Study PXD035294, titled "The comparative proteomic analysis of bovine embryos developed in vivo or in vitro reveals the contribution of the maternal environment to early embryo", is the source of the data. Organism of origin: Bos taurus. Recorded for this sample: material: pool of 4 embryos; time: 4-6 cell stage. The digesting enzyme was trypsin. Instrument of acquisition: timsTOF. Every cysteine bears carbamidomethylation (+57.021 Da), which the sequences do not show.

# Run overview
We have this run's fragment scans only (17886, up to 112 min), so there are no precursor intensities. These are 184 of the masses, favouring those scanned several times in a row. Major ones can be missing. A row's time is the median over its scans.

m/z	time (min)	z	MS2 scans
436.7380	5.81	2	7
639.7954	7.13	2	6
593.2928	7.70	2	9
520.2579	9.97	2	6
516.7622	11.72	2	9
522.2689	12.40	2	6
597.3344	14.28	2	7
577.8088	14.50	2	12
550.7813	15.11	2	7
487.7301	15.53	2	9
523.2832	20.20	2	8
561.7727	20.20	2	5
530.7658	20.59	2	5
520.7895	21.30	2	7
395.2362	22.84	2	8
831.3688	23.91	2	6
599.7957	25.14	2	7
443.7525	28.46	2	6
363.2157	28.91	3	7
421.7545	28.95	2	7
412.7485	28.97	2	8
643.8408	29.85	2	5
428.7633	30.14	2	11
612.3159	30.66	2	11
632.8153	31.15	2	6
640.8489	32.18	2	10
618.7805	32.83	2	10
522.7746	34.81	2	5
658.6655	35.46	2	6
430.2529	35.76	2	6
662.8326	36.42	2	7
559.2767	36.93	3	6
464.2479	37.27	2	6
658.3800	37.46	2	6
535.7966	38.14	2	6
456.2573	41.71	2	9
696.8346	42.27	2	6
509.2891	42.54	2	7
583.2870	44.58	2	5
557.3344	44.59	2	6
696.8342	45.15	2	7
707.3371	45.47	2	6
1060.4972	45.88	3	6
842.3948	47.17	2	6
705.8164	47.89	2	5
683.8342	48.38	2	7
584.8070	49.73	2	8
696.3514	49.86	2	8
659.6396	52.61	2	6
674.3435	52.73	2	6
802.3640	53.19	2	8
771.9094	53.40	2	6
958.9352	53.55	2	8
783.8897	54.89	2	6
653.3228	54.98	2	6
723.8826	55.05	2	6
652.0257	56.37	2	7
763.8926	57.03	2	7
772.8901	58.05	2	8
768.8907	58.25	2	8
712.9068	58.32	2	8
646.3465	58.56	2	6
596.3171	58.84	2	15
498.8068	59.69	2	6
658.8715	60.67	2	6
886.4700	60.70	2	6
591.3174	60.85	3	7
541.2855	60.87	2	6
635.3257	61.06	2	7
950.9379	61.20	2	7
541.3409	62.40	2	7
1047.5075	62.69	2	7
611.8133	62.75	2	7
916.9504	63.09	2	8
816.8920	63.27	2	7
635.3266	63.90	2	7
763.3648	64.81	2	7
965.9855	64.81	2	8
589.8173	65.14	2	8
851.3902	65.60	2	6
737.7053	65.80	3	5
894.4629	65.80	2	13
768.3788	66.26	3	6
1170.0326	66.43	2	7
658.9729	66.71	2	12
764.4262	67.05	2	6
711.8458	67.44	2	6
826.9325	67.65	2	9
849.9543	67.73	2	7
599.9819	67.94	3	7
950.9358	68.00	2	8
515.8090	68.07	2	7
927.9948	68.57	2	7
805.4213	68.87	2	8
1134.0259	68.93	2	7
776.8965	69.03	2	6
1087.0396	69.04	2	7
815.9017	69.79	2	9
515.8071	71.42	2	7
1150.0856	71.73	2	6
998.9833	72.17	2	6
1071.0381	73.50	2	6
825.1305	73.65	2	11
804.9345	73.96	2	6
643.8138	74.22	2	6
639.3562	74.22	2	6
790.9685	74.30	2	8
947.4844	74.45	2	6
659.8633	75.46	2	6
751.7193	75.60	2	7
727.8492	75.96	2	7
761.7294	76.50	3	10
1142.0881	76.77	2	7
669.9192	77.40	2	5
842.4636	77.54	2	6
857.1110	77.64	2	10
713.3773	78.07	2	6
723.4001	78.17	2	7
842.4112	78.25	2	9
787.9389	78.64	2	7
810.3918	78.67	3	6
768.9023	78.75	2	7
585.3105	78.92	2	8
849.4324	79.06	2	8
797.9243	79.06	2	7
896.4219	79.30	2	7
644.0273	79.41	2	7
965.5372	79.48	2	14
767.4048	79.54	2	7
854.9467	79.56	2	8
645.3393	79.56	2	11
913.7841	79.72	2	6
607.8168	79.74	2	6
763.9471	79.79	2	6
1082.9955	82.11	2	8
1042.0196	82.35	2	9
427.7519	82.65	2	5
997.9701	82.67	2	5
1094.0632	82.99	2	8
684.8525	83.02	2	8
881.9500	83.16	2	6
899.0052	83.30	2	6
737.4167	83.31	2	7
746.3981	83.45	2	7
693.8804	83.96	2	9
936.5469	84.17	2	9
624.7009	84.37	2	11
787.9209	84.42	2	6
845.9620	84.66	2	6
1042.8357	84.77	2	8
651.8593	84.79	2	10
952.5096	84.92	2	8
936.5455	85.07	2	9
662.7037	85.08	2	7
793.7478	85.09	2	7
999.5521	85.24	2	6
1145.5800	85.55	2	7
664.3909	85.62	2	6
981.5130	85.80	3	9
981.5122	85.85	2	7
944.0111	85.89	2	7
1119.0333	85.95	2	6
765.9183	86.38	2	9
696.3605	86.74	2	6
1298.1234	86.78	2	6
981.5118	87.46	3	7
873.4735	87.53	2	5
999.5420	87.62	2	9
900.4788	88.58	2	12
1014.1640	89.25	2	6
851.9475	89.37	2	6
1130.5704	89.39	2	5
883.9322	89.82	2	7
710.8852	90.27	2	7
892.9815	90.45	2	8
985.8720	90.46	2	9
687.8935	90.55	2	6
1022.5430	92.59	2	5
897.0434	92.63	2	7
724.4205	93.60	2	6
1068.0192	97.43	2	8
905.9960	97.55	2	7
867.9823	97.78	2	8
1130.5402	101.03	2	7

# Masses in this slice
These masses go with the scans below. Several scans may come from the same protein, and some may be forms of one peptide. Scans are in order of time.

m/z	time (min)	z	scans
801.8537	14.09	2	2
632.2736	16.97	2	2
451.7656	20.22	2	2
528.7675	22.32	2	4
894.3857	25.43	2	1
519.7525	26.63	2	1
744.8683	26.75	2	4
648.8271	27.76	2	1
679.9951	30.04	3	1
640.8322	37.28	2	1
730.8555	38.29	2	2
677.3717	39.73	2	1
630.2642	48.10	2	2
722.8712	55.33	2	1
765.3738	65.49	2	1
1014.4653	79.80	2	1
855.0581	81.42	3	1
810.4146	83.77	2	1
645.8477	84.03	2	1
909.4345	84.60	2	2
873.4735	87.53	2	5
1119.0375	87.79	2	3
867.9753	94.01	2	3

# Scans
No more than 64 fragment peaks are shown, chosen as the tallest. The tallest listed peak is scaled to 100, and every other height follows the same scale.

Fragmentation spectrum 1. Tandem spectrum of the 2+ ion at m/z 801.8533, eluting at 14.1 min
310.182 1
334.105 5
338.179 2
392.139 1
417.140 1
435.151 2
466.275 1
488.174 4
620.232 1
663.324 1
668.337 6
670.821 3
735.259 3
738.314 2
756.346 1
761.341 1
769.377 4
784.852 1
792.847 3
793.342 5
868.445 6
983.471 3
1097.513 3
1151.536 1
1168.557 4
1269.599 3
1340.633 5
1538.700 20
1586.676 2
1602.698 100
Top candidate: M(ox)DATANDVTSDRYK
Certainty: 0.99
Protein: Protein disulfide-isomerase A4 (PDIA4, Q29RV1)
Fragment annotation: 334.105 (b3) | 417.140 (b4-H2O) | 435.151 (b4) | 466.275 (y3) | 488.174 (b5-H2O) | 620.232 (b6) | 668.337 (y5) | 670.821 (y12^2) | 735.259 (b7) | 769.377 (y6) | 792.847 (precursor-H2O^2) | 793.342 (precursor-NH3^2) | 868.445 (y7) | 983.471 (y8) | 1097.513 (y9) | 1151.536 (y10-NH3) | 1168.557 (y10) | 1269.599 (y11) | 1340.633 (y12) | 1602.698 (precursor)

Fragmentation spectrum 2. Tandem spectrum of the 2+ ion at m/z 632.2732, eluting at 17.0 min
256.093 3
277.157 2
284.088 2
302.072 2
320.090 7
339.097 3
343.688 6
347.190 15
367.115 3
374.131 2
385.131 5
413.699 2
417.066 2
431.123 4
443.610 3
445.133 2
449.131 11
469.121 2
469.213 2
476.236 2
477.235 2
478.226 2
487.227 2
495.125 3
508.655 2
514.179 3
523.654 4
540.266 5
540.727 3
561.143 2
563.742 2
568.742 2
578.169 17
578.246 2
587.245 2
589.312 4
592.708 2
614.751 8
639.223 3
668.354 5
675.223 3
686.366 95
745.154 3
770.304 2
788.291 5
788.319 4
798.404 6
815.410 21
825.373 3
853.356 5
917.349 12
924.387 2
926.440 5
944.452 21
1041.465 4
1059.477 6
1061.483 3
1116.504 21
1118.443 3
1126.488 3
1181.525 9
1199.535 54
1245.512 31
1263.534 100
Top candidate: M(ox)GDEEPLEAEK
Certainty: 0.99
Protein: Paralemmin 3 (PALM3, A0A3Q1LZW1)
Fragment annotation: 256.093 (b3-CH4SO) | 320.090 (b3) | 343.688 (y6^2) | 347.190 (y3) | 385.131 (b4-CH4SO) | 431.123 (b4-H2O) | 449.131 (b4) | 476.236 (y4) | 540.266 (int PLEAE) | 578.169 (b5) | 589.312 (y5) | 668.354 (y6-H2O) | 675.223 (b6) | 686.366 (y6) | 770.304 (b7-H2O) | 788.319 (b7) | 815.410 (y7) | 853.356 (b8-CH4SO) | 917.349 (b8) | 924.387 (b9-CH4SO) | 926.440 (y8-H2O) | 944.452 (y8) | 1041.465 (y9-H2O) | 1059.477 (y9) | 1116.504 (y10) | 1263.534 (precursor)

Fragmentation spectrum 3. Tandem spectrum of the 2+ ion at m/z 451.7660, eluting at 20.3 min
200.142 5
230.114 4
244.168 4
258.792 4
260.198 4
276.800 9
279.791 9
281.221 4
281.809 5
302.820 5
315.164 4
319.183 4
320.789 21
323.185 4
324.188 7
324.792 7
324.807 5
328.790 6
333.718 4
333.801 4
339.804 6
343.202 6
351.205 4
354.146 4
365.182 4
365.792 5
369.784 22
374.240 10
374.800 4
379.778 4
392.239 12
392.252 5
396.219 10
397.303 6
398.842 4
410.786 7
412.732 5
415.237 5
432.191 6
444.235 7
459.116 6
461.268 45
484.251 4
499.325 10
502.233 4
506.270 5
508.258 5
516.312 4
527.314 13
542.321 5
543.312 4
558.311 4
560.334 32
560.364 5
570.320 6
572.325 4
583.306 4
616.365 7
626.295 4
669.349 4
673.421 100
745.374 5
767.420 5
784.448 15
Top candidate: TQLVSNLK
Certainty: 0.99
Protein: Aspartate aminotransferase, mitochondrial (GOT2, P12344)
Fragment annotation: 230.114 (b2) | 260.198 (y2) | 315.164 (int SNL) | 343.202 (b3) | 374.240 (y3) | 392.239 (y7-H2O^2) | 461.268 (y4) | 542.321 (y5-H2O) | 543.312 (y5-NH3) | 560.334 (y5) | 673.421 (y6) | 784.448 (y7-NH3)

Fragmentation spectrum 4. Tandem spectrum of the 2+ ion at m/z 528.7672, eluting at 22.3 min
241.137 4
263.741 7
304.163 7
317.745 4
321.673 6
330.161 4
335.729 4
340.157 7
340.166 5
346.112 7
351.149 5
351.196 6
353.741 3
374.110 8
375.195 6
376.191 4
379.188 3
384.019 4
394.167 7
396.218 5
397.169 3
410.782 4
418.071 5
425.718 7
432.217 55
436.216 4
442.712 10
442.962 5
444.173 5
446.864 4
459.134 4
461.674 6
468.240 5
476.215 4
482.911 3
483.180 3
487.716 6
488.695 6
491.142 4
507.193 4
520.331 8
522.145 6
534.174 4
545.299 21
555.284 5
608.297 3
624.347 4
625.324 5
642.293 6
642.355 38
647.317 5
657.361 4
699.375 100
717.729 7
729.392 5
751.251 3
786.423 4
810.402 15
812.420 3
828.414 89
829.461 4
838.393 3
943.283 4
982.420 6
Top candidate: EVEGPLGAER
Certainty: 0.99
Protein: Paralemmin 3 (PALM3, A0A3Q1LZW1)
Fragment annotation: 304.163 (y2) | 330.161 (a3) | 375.195 (y3) | 397.169 (b4-H2O) | 432.217 (y4) | 468.240 (int PLGAE) | 545.299 (y5) | 624.347 (y6-H2O) | 625.324 (b6) | 642.355 (y6) | 699.375 (y7) | 810.402 (y8-H2O) | 828.414 (y8)

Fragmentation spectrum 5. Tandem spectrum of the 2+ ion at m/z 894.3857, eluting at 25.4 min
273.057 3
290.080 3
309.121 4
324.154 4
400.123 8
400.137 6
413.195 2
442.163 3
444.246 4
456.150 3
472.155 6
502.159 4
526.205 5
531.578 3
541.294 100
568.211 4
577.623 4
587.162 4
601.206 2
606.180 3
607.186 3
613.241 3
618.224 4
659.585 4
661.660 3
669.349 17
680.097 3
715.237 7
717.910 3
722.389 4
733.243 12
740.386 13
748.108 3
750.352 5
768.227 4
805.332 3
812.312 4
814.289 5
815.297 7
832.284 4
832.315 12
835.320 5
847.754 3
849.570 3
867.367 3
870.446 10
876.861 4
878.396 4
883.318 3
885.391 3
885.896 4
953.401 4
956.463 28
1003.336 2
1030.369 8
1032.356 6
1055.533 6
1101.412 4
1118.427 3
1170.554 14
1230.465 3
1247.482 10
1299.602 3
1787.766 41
Top candidate: ECQAEDVSEAGAPPEAK
Certainty: 0.99
Protein: Paralemmin 3 (PALM3, A0A3Q1LZW1)
Fragment annotation: 290.080 (b2) | 324.154 (int PPE) | 400.123 (b3-H2O) | 444.246 (y4) | 472.155 (b4-NH3) | 541.294 (y5) | 618.224 (b5) | 669.349 (y7) | 715.237 (b6-H2O) | 722.389 (y8-H2O) | 733.243 (b6) | 740.386 (y8) | 814.289 (b7-H2O) | 815.297 (b7-NH3) | 832.315 (b7) | 885.391 (precursor-H2O^2) | 885.896 (precursor-H2O^2 13C) | 956.463 (y10) | 1030.369 (b9-H2O) | 1055.533 (y11) | 1101.412 (b10-H2O) | 1170.554 (y12) | 1230.465 (b12-NH3) | 1247.482 (b12) | 1299.602 (y13) | 1787.766 (precursor)

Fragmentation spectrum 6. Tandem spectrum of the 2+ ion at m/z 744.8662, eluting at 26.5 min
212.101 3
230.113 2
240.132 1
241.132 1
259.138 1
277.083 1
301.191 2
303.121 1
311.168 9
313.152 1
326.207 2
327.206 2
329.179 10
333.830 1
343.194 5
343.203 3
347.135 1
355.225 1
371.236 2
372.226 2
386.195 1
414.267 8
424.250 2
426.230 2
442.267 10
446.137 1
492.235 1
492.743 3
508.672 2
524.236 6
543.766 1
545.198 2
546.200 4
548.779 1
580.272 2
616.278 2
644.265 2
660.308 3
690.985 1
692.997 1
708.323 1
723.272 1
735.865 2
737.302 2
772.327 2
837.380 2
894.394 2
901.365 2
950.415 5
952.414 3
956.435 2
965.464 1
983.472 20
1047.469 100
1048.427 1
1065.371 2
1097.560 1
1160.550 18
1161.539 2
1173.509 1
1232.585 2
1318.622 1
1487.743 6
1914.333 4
Top candidate: VASALPGM(ox)ENVQEK
Certainty: 0.90
Protein: Ras-related protein Rab-6B (RAB6B, A6QR46)
Fragment annotation: 212.101 (int ASA-H2O) | 230.113 (int ASA) | 240.132 (b3-H2O) | 277.083 (int M(ox)E) | 311.168 (b4-H2O) | 329.179 (b4) | 343.194 (int ASAL) | 386.195 (y3-H2O) | 414.267 (a5) | 424.250 (b5-H2O) | 442.267 (b5) | 492.235 (y9-CH4SO^2) | 524.236 (y9^2) | 545.198 (int PGM(ox)EN) | 644.265 (int PGM(ox)ENV) | 735.865 (precursor-H2O^2) | 950.415 (y8) | 983.472 (y9-CH4SO) | 1047.469 (y9) | 1160.550 (y10) | 1318.622 (y12)

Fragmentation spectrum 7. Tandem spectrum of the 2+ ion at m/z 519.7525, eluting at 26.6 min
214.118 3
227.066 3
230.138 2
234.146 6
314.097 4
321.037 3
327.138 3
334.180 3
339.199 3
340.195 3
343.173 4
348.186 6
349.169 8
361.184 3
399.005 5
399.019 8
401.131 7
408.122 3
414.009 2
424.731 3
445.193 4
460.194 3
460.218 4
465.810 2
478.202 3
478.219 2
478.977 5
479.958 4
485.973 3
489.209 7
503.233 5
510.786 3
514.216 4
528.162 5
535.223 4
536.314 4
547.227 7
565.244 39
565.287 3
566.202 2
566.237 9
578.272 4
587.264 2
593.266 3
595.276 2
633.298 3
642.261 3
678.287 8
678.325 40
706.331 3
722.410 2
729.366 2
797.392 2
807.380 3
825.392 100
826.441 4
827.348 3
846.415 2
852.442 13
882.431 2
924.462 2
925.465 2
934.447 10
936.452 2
Top candidate: NVFLSEDSK
Certainty: 0.99
Protein: Ig-like domain-containing protein (LOC522128, A0A3Q1N5Z4)
Fragment annotation: 214.118 (b2) | 234.146 (y2) | 343.173 (b3-H2O) | 349.169 (y3) | 361.184 (b3) | 445.193 (int LSED) | 460.194 (y4-H2O) | 478.219 (y4) | 547.227 (y5-H2O) | 565.244 (y5) | 678.325 (y6) | 807.380 (y7-H2O) | 825.392 (y7) | 924.462 (y8) | 925.465 (y8 13C)

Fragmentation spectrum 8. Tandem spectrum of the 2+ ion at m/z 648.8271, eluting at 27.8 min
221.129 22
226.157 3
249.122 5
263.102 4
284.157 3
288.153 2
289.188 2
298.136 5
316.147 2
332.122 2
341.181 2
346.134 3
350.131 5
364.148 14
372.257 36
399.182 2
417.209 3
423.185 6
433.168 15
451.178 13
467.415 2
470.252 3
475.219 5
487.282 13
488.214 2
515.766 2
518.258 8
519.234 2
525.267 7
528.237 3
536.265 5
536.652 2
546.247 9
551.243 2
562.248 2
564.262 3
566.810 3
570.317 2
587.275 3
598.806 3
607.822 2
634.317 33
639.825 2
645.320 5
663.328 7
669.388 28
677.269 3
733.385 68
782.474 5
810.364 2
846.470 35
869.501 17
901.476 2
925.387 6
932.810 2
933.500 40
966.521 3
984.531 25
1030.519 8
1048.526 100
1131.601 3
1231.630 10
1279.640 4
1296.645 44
Top candidate: TFDSIVM(ox)DPKK
Certainty: 0.99
Protein: Protein disulfide-isomerase A4 (PDIA4, Q29RV1)
Fragment annotation: 221.129 (a2) | 249.122 (b2) | 263.102 (int FD) | 298.136 (int DSI-H2O) | 316.147 (int DSI) | 332.122 (int FDS-H2O) | 341.181 (int DPK) | 346.134 (b3-H2O) | 350.131 (int FDS) | 364.148 (b3) | 372.257 (y3) | 423.185 (a4) | 433.168 (b4-H2O) | 451.178 (b4) | 470.252 (y4-NH3) | 475.219 (int IVM(ox)D) | 487.282 (y4) | 488.214 (int M(ox)DPK) | 515.766 (y9-H2O^2) | 536.265 (a5) | 546.247 (b5-H2O) | 564.262 (b5) | 570.317 (y5-CH4SO) | 634.317 (y5) | 645.320 (b6-H2O) | 663.328 (b6) | 669.388 (y6-CH4SO) | 733.385 (y6) | 782.474 (y7-CH4SO) | 810.364 (b7) | 846.470 (y7) | 869.501 (y8-CH4SO) | 925.387 (b8) | 933.500 (y8) | 984.531 (y9-CH4SO) | 1030.519 (y9-H2O) | 1048.526 (y9) | 1131.601 (y10-CH4SO) | 1296.645 (precursor)

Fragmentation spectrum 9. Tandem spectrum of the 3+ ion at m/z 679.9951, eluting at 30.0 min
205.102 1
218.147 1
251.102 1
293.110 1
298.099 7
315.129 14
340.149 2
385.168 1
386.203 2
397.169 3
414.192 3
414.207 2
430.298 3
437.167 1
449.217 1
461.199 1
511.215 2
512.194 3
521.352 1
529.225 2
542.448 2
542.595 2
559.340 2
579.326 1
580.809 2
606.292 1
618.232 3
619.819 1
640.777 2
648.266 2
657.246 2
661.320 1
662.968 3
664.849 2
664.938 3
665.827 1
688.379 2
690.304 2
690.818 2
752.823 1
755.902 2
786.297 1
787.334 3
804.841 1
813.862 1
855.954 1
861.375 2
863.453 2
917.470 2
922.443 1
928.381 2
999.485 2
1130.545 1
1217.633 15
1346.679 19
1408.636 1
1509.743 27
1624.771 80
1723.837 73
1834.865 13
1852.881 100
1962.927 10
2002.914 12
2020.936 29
Top candidate: GQEVDYEGSRTQEEIVAK
Certainty: 0.99
Protein: Protein disulfide-isomerase A4 (PDIA4, Q29RV1)
Fragment annotation: 218.147 (y2) | 293.110 (int YE) | 298.099 (b3-NH3) | 315.129 (b3) | 386.203 (a4) | 397.169 (b4-NH3) | 414.192 (b4) | 430.298 (y4) | 511.215 (b5-H2O) | 512.194 (b5-NH3) | 529.225 (b5) | 559.340 (y5) | 580.809 (y10^2) | 664.849 (y12-H2O^2) | 688.379 (y6) | 804.841 (b14^2) | 861.375 (b15^2) | 917.470 (y8) | 1217.633 (y11) | 1346.679 (y12) | 1509.743 (y13) | 1624.771 (y14) | 1723.837 (y15) | 1834.865 (y16-H2O) | 1852.881 (y16) | 1962.927 (y17-H2O)

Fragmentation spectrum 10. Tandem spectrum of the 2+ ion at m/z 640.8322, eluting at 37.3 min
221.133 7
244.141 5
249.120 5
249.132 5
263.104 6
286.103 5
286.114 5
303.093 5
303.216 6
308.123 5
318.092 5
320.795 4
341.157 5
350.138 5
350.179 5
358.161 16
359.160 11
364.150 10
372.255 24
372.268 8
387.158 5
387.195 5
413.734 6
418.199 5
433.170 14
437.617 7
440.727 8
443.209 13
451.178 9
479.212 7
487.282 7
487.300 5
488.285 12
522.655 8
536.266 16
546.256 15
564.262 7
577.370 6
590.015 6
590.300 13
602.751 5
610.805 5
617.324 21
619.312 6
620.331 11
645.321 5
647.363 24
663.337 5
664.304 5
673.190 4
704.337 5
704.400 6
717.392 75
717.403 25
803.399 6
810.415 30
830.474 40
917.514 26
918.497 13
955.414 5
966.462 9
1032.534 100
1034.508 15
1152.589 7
Against scan 8, the neutral mass is about 15.99 Da lighter. Recurring here: that scan's b2, b3, b4, b5, b6, y3 and y4. Moved by the same mass: scan 8's y6 to 717.392, y7 to 830.474, y8 to 917.514, y9 to 1032.534.
Top candidate: TFDSIVMDPKK
Certainty: 0.99
Protein: Protein disulfide-isomerase A4 (PDIA4, Q29RV1)
Fragment annotation: 221.133 (a2) | 249.120 (b2) | 364.150 (b3) | 372.255 (y3) | 433.170 (b4-H2O) | 451.178 (b4) | 487.282 (y4) | 536.266 (a5) | 546.256 (b5-H2O) | 564.262 (b5) | 590.300 (y10^2) | 645.321 (b6-H2O) | 663.337 (b6) | 717.392 (y6) | 830.474 (y7) | 917.514 (y8) | 1032.534 (y9)

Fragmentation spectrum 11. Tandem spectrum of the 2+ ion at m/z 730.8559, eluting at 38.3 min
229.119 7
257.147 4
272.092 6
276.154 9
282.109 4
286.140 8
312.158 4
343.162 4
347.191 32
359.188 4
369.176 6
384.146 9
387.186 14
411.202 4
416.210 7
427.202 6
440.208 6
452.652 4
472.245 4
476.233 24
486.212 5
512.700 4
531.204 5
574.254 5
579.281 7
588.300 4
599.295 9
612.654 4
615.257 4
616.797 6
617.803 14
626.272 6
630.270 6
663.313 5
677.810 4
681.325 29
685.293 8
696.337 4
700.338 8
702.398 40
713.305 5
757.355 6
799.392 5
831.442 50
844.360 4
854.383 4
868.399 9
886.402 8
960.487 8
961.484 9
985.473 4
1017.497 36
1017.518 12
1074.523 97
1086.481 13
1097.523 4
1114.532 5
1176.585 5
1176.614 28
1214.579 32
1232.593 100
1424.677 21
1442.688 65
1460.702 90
Top candidate: VEGTGGEELLEAEK
Certainty: 0.99
Protein: Paralemmin 3 (PALM3, A0A3Q1LZW1)
Fragment annotation: 229.119 (b2) | 276.154 (y2) | 286.140 (b3) | 347.191 (y3) | 359.188 (a4) | 369.176 (b4-H2O) | 387.186 (b4) | 476.233 (y4) | 579.281 (y11-H2O^2) | 588.300 (y11^2) | 616.797 (y12^2) | 630.270 (b7) | 681.325 (y13^2) | 702.398 (y6) | 831.442 (y7) | 854.383 (b9-H2O) | 960.487 (y8) | 961.484 (y8 13C) | 985.473 (b10) | 1017.518 (y9) | 1074.523 (y10) | 1114.532 (b11) | 1214.579 (y12-H2O) | 1232.593 (y12) | 1460.702 (precursor)

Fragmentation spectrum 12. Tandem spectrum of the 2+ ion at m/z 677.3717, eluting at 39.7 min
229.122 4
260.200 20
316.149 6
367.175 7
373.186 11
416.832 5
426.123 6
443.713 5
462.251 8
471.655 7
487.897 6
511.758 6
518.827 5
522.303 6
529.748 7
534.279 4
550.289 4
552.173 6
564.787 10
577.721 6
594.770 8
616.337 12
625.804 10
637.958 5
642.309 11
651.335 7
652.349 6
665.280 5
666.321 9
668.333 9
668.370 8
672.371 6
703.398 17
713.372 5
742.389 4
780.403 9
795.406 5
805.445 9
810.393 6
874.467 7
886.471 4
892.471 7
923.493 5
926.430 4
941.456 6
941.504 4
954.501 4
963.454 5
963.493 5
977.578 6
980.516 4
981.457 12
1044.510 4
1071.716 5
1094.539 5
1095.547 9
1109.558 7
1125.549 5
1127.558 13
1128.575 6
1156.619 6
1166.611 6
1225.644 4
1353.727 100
Top candidate: LLDAHTQISDLK
Certainty: 0.99
Protein: M-phase phosphoprotein 9 (MPHOSPH9, A0A3Q1MSF7)
Fragment annotation: 260.200 (y2) | 462.251 (y4) | 522.303 (a5) | 550.289 (b5) | 651.335 (b6) | 668.370 (precursor-H2O^2) | 703.398 (y6) | 874.467 (b8-H2O) | 892.471 (b8) | 923.493 (y8-H2O) | 941.504 (y8) | 1094.539 (b10) | 1109.558 (y10-H2O) | 1127.558 (y10) | 1353.727 (precursor)

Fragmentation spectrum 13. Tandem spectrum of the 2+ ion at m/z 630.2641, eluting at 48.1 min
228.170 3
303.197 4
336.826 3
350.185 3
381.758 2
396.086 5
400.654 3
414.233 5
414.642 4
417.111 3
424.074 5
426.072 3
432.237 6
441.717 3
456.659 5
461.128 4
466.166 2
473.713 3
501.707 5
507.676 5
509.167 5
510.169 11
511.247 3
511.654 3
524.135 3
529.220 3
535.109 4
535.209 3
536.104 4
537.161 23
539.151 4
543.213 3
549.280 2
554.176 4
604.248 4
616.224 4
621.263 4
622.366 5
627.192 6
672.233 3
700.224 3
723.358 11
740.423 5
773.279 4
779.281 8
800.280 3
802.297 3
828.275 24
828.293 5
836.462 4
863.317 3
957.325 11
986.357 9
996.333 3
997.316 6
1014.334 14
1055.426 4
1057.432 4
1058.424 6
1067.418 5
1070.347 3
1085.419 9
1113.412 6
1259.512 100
Top candidate: unassigned

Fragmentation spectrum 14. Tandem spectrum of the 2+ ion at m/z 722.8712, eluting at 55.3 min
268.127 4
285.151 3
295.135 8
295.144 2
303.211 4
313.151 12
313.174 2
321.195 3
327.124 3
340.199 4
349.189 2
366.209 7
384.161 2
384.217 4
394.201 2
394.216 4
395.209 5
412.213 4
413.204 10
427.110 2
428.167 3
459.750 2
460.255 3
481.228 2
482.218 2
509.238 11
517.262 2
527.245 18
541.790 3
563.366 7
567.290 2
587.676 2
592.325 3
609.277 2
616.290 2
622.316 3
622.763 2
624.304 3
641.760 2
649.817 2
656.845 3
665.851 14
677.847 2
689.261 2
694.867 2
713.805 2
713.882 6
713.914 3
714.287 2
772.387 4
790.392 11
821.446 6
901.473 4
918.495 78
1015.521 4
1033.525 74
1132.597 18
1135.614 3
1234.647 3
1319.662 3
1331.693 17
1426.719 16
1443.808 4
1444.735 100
Top candidate: GGPTVDPEELFRK
Certainty: 0.99
Protein: DnaJ homolog subfamily A member 3, mitochondrial (DNAJA3, A0AAA9U0R9)
Fragment annotation: 295.144 (b4-H2O) | 303.211 (y2) | 313.151 (b4) | 394.216 (b5-H2O) | 412.213 (b5) | 413.204 (int PTVD) | 459.750 (y7^2) | 509.238 (b6-H2O) | 517.262 (y8^2) | 527.245 (b6) | 563.366 (y4) | 616.290 (int PEELF) | 624.304 (b7) | 649.817 (b12^2) | 656.845 (y11-H2O^2) | 665.851 (y11^2) | 713.882 (precursor-H2O^2) | 821.446 (y6) | 901.473 (y7-NH3) | 918.495 (y7) | 1015.521 (y8-H2O) | 1033.525 (y8) | 1132.597 (y9) | 1444.735 (precursor)

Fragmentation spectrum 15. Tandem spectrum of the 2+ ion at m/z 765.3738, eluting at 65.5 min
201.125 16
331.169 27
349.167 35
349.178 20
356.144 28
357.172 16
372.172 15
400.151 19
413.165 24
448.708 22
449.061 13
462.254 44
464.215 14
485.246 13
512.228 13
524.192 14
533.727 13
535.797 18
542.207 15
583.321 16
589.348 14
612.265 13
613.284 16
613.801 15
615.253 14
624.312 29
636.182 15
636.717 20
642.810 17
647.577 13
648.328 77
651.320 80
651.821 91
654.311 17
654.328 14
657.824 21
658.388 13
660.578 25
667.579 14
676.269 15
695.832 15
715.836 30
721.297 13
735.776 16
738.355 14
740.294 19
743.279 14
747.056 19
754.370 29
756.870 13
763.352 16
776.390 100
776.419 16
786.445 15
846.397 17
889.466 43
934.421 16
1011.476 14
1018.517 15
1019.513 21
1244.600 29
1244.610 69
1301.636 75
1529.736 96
Top candidate: VEGPEEIQWLSDK
Certainty: 0.99
Protein: Citramalyl-CoA lyase, mitochondrial (CLYBL, A6QL68)
Fragment annotation: 201.125 (a2) | 349.167 (y3) | 356.144 (int PEE) | 372.172 (int EEI) | 413.165 (int EGPE) | 462.254 (y4) | 512.228 (b5) | 613.801 (y10-H2O^2) | 642.810 (y11-NH3^2) | 648.328 (y5) | 651.320 (y11^2) | 651.821 (y11^2 13C) | 715.836 (y12^2) | 754.370 (b7) | 756.870 (precursor-NH3^2) | 776.390 (y6) | 889.466 (y7) | 1018.517 (y8) | 1244.610 (y10) | 1301.636 (y11) | 1529.736 (precursor)

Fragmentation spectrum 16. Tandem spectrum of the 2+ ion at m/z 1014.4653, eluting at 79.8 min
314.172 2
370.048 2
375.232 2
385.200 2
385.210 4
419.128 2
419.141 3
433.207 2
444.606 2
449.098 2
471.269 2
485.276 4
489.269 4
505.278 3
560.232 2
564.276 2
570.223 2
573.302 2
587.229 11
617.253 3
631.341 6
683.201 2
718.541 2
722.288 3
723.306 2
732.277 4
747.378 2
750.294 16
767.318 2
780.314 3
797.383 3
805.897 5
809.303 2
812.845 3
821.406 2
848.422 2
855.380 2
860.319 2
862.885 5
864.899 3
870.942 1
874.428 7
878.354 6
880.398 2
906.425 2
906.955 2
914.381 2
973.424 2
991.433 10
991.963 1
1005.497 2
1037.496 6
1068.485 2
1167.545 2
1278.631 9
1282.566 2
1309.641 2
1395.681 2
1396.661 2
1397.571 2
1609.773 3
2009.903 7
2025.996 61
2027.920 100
Top candidate: SESDPAYQLYQDAANSLR
Certainty: 0.99
Protein: Protein disulfide-isomerase A4 (PDIA4, Q29RV1)
Fragment annotation: 375.232 (y3) | 419.141 (b4) | 471.269 (y4-H2O) | 489.269 (y4) | 573.302 (int PAYQL) | 587.229 (b6) | 631.341 (y6) | 732.277 (b7-H2O) | 750.294 (b7) | 860.319 (b8-H2O) | 874.428 (y8) | 878.354 (b8) | 906.425 (y16^2) | 973.424 (b9-H2O) | 991.433 (b9) | 1037.496 (y9) | 1278.631 (y11) | 1282.566 (b11) | 1397.571 (b12) | 1609.773 (y14) | 2027.920 (precursor)

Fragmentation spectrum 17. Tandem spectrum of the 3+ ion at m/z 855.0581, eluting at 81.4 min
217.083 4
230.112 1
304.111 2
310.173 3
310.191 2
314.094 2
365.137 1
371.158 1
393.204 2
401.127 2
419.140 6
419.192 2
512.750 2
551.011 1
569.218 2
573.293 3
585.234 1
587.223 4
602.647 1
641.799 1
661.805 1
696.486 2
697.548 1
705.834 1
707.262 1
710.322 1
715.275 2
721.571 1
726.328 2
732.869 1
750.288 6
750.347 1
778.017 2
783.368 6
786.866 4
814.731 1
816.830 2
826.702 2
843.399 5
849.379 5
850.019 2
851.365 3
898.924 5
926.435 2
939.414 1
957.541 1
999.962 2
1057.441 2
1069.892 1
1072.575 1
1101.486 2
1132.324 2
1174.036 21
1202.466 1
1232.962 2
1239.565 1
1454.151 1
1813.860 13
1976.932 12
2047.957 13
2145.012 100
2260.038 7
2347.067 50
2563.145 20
Against scan 16, this peptide measures about 535.24 Da heavier. Recurring here: scan 16's b4, b6 and b7. Moved by the same mass, divided by the ion's charge: scan 16's y11 to 1813.860 (y15 here), y14 to 2145.012 (y18 here), y16^2 to 1174.036 (y20^2 here).
Top candidate: SESDPAYQLYQDAANSLREDYK
Certainty: 0.90
Protein: Protein disulfide-isomerase A4 (PDIA4, Q29RV1)
Fragment annotation: 217.083 (b2) | 304.111 (b3) | 310.173 (y2) | 401.127 (b4-H2O) | 419.140 (b4) | 512.750 (y8^2) | 569.218 (b6-H2O) | 587.223 (b6) | 750.288 (b7) | 786.866 (y13^2) | 843.399 (y14^2) | 849.379 (precursor-NH3^3) | 898.924 (y15-NH3^2) | 1174.036 (y20^2) | 1813.860 (y15) | 1976.932 (y16) | 2047.957 (y17) | 2145.012 (y18) | 2260.038 (y19) | 2347.067 (y20) | 2563.145 (precursor)

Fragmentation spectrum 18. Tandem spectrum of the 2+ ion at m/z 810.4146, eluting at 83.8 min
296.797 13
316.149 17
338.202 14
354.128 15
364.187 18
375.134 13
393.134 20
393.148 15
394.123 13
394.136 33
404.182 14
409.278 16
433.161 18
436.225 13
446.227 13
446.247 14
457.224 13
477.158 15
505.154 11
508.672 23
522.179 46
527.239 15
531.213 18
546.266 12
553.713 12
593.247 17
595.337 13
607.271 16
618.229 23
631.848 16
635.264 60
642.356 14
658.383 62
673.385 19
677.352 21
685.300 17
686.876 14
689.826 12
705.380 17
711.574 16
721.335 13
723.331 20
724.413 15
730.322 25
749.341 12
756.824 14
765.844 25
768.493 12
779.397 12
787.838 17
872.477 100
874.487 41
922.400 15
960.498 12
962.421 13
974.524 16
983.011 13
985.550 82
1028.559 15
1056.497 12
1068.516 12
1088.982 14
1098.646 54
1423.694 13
Top candidate: NDYELIDVLVNNAK
Certainty: 0.90
Protein: Superkiller complex protein 3 (SKIC3, A0A3Q1M8Y4)
Fragment annotation: 375.134 (b3-H2O) | 393.134 (b3) | 446.227 (y4) | 505.154 (b4-NH3) | 522.179 (b4) | 607.271 (a5) | 618.229 (b5-NH3) | 635.264 (b5) | 658.383 (y6) | 686.876 (y12-H2O^2) | 730.322 (b6-H2O) | 872.477 (y8) | 962.421 (b8) | 985.550 (y9) | 1098.646 (y10)

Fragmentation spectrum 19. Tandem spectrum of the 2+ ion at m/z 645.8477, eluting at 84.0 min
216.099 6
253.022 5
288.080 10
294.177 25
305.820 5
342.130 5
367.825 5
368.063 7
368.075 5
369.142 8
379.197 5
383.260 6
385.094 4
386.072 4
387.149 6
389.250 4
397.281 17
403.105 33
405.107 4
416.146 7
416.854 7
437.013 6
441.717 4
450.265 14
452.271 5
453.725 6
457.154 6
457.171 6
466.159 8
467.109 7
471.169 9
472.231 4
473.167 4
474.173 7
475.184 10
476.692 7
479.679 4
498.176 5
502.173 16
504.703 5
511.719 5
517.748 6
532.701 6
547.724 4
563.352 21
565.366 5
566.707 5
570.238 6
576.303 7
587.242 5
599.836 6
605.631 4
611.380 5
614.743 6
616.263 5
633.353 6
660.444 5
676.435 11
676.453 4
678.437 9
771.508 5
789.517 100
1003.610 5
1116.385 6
Top candidate: DGDDVIIIGVFK
Certainty: 0.99
Protein: Protein disulfide-isomerase A4 (PDIA4, Q29RV1)
Fragment annotation: 288.080 (b3) | 294.177 (y2) | 383.260 (int IIGV) | 385.094 (b4-H2O) | 387.149 (int GDDV) | 403.105 (b4) | 450.265 (y4) | 502.173 (b5) | 563.352 (y5) | 676.435 (y6) | 789.517 (y7) | 1003.610 (y9)

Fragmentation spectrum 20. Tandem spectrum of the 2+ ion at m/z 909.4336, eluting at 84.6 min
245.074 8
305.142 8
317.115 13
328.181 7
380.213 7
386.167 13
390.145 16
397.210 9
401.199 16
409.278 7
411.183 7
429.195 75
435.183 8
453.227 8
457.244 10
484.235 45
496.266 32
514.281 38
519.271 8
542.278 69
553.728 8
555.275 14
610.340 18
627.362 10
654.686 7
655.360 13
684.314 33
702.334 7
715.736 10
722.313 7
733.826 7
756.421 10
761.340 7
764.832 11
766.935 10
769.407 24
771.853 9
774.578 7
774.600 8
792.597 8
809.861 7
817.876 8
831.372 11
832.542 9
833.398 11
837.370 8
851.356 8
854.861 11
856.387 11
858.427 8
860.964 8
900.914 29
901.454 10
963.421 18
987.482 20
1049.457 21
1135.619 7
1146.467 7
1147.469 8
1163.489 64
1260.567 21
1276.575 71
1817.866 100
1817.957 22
Top candidate: LAEDILNSMFEASYSK
Certainty: 0.99
Protein: FLII actin remodeling protein (FLII, A0AAA9TV36)
Fragment annotation: 245.074 (int ED) | 397.210 (y3) | 401.199 (a4) | 411.183 (b4-H2O) | 429.195 (b4) | 435.183 (int FEAS) | 484.235 (y4) | 514.281 (a5) | 542.278 (b5) | 555.275 (y5) | 627.362 (a6) | 655.360 (b6) | 684.314 (y6) | 769.407 (b7) | 831.372 (y7) | 900.914 (precursor-NH3^2) | 987.482 (b9) | 1049.457 (y9) | 1146.467 (y10-NH3) | 1147.469 (y10-NH3 13C) | 1163.489 (y10) | 1276.575 (y11)

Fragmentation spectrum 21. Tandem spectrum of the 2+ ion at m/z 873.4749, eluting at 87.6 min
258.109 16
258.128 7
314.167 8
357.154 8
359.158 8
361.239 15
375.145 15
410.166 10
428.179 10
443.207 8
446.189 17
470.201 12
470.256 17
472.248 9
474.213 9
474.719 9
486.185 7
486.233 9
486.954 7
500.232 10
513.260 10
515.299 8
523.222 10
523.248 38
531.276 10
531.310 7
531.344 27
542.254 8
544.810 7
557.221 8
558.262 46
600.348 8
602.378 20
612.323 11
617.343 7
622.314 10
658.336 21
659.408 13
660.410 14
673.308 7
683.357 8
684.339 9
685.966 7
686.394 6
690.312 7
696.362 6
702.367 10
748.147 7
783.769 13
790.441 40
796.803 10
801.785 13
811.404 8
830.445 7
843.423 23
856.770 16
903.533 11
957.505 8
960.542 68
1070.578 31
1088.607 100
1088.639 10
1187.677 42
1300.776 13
Top candidate: STGEALVQGLMGAAVTLK
Certainty: 0.99
Protein: Ubiquinone biosynthesis protein COQ9, mitochondrial (COQ9, Q2NL34)
Fragment annotation: 258.109 (int GEA) | 314.167 (int EAL) | 361.239 (y3) | 375.145 (b4) | 428.179 (b5-H2O) | 446.189 (b5) | 531.344 (y5) | 544.810 (y11^2) | 602.378 (y6) | 658.336 (b7) | 659.408 (y7) | 686.394 (y14^2) | 790.441 (y8) | 843.423 (b9) | 903.533 (y9) | 960.542 (y10) | 1070.578 (y11-H2O) | 1088.607 (y11) | 1187.677 (y12) | 1300.776 (y13)

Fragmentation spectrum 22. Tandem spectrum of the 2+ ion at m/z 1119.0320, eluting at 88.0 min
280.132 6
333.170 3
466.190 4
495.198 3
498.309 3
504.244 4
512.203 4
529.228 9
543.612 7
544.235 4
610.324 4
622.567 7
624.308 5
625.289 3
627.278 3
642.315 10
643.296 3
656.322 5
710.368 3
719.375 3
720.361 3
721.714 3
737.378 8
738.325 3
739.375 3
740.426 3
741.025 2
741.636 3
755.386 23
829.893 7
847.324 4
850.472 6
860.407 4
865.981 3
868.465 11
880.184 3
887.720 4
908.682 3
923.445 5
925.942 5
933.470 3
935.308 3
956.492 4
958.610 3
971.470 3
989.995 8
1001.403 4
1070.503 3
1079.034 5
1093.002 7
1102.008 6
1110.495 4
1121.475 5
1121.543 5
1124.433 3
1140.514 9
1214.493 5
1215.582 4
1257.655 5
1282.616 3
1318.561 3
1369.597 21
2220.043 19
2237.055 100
Top candidate: EENGVLILNDANFDNFVADK
Certainty: 0.90
Protein: Protein disulfide-isomerase A4 (PDIA4, Q29RV1)
Fragment annotation: 333.170 (y3) | 512.203 (b5-NH3) | 529.228 (b5) | 624.308 (b6-H2O) | 625.289 (b6-NH3) | 642.315 (b6) | 737.378 (b7-H2O) | 755.386 (b7) | 850.472 (b8-H2O) | 868.465 (b8) | 989.995 (y18^2) | 1140.514 (y10) | 1282.616 (b12) | 1369.597 (y12) | 2237.055 (precursor)

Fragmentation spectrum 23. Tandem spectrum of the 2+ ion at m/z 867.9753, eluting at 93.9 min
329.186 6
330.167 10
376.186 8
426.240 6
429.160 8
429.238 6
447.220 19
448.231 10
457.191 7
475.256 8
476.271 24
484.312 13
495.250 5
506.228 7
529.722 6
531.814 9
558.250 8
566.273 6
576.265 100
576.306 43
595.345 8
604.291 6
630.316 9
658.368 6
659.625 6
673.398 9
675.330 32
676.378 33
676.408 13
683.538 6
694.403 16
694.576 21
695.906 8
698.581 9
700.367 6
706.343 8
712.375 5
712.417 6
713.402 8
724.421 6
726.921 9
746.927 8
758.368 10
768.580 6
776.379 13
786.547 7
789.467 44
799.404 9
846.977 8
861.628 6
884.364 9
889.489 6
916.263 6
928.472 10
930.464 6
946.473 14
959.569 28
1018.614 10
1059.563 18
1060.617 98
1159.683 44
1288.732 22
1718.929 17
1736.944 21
Top candidate: ILSDM(ox)VLKGQFKPSR
Certainty: 0.30
Protein: Transferrin receptor protein 1 (TFRC, A0AAA9U1C1), if the peptide is right
Fragment annotation: 558.250 (b5-H2O) | 576.265 (b5) | 675.330 (b6) | 724.421 (b7-CH4SO) | 1060.617 (y9) | 1159.683 (y10)

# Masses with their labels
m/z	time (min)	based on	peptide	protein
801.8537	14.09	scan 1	M(ox)DATANDVTSDRYK	PDIA4
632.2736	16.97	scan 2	M(ox)GDEEPLEAEK	PALM3
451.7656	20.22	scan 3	TQLVSNLK	GOT2
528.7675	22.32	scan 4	EVEGPLGAER	PALM3
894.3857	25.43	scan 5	ECQAEDVSEAGAPPEAK	PALM3
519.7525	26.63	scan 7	NVFLSEDSK	Ig-like domain-containing protein (A0A3Q1N5Z4)
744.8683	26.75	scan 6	VASALPGM(ox)ENVQEK	RAB6B
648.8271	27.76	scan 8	TFDSIVM(ox)DPKK	PDIA4
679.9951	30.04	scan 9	GQEVDYEGSRTQEEIVAK	PDIA4
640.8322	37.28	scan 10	TFDSIVMDPKK	PDIA4
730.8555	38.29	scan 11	VEGTGGEELLEAEK	PALM3
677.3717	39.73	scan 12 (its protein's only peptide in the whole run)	LLDAHTQISDLK	MPHOSPH9 (rests on one peptide)
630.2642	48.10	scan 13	unknown	-
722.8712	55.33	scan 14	GGPTVDPEELFRK	DNAJA3
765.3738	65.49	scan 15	VEGPEEIQWLSDK	CLYBL
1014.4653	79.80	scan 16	SESDPAYQLYQDAANSLR	PDIA4
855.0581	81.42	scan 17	SESDPAYQLYQDAANSLREDYK	PDIA4
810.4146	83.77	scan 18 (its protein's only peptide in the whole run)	NDYELIDVLVNNAK	SKIC3 (rests on one peptide)
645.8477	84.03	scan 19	DGDDVIIIGVFK	PDIA4
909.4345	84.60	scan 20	LAEDILNSMFEASYSK	FLII
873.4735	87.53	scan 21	STGEALVQGLMGAAVTLK	COQ9
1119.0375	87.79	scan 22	EENGVLILNDANFDNFVADK	PDIA4
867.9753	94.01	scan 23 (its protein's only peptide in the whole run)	ILSDM(ox)VLKGQFKPSR (only a guess)	TFRC, if the peptide is right (rests on one peptide)

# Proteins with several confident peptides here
- Scans 1, 8, 9, 10, 16, 17, 19 and 22: 7 peptides of Protein disulfide-isomerase A4 (PDIA4, Q29RV1). These scans cover residues 59-78, 145-162, 301-334, 532-542 and 581-594 of its 643 residues.
- Scans 2, 4, 5 and 11: 4 peptides of Paralemmin 3 (PALM3, A0A3Q1LZW1). These scans cover residues 474-483, 546-556, 565-578 and 638-654 of its 762 residues.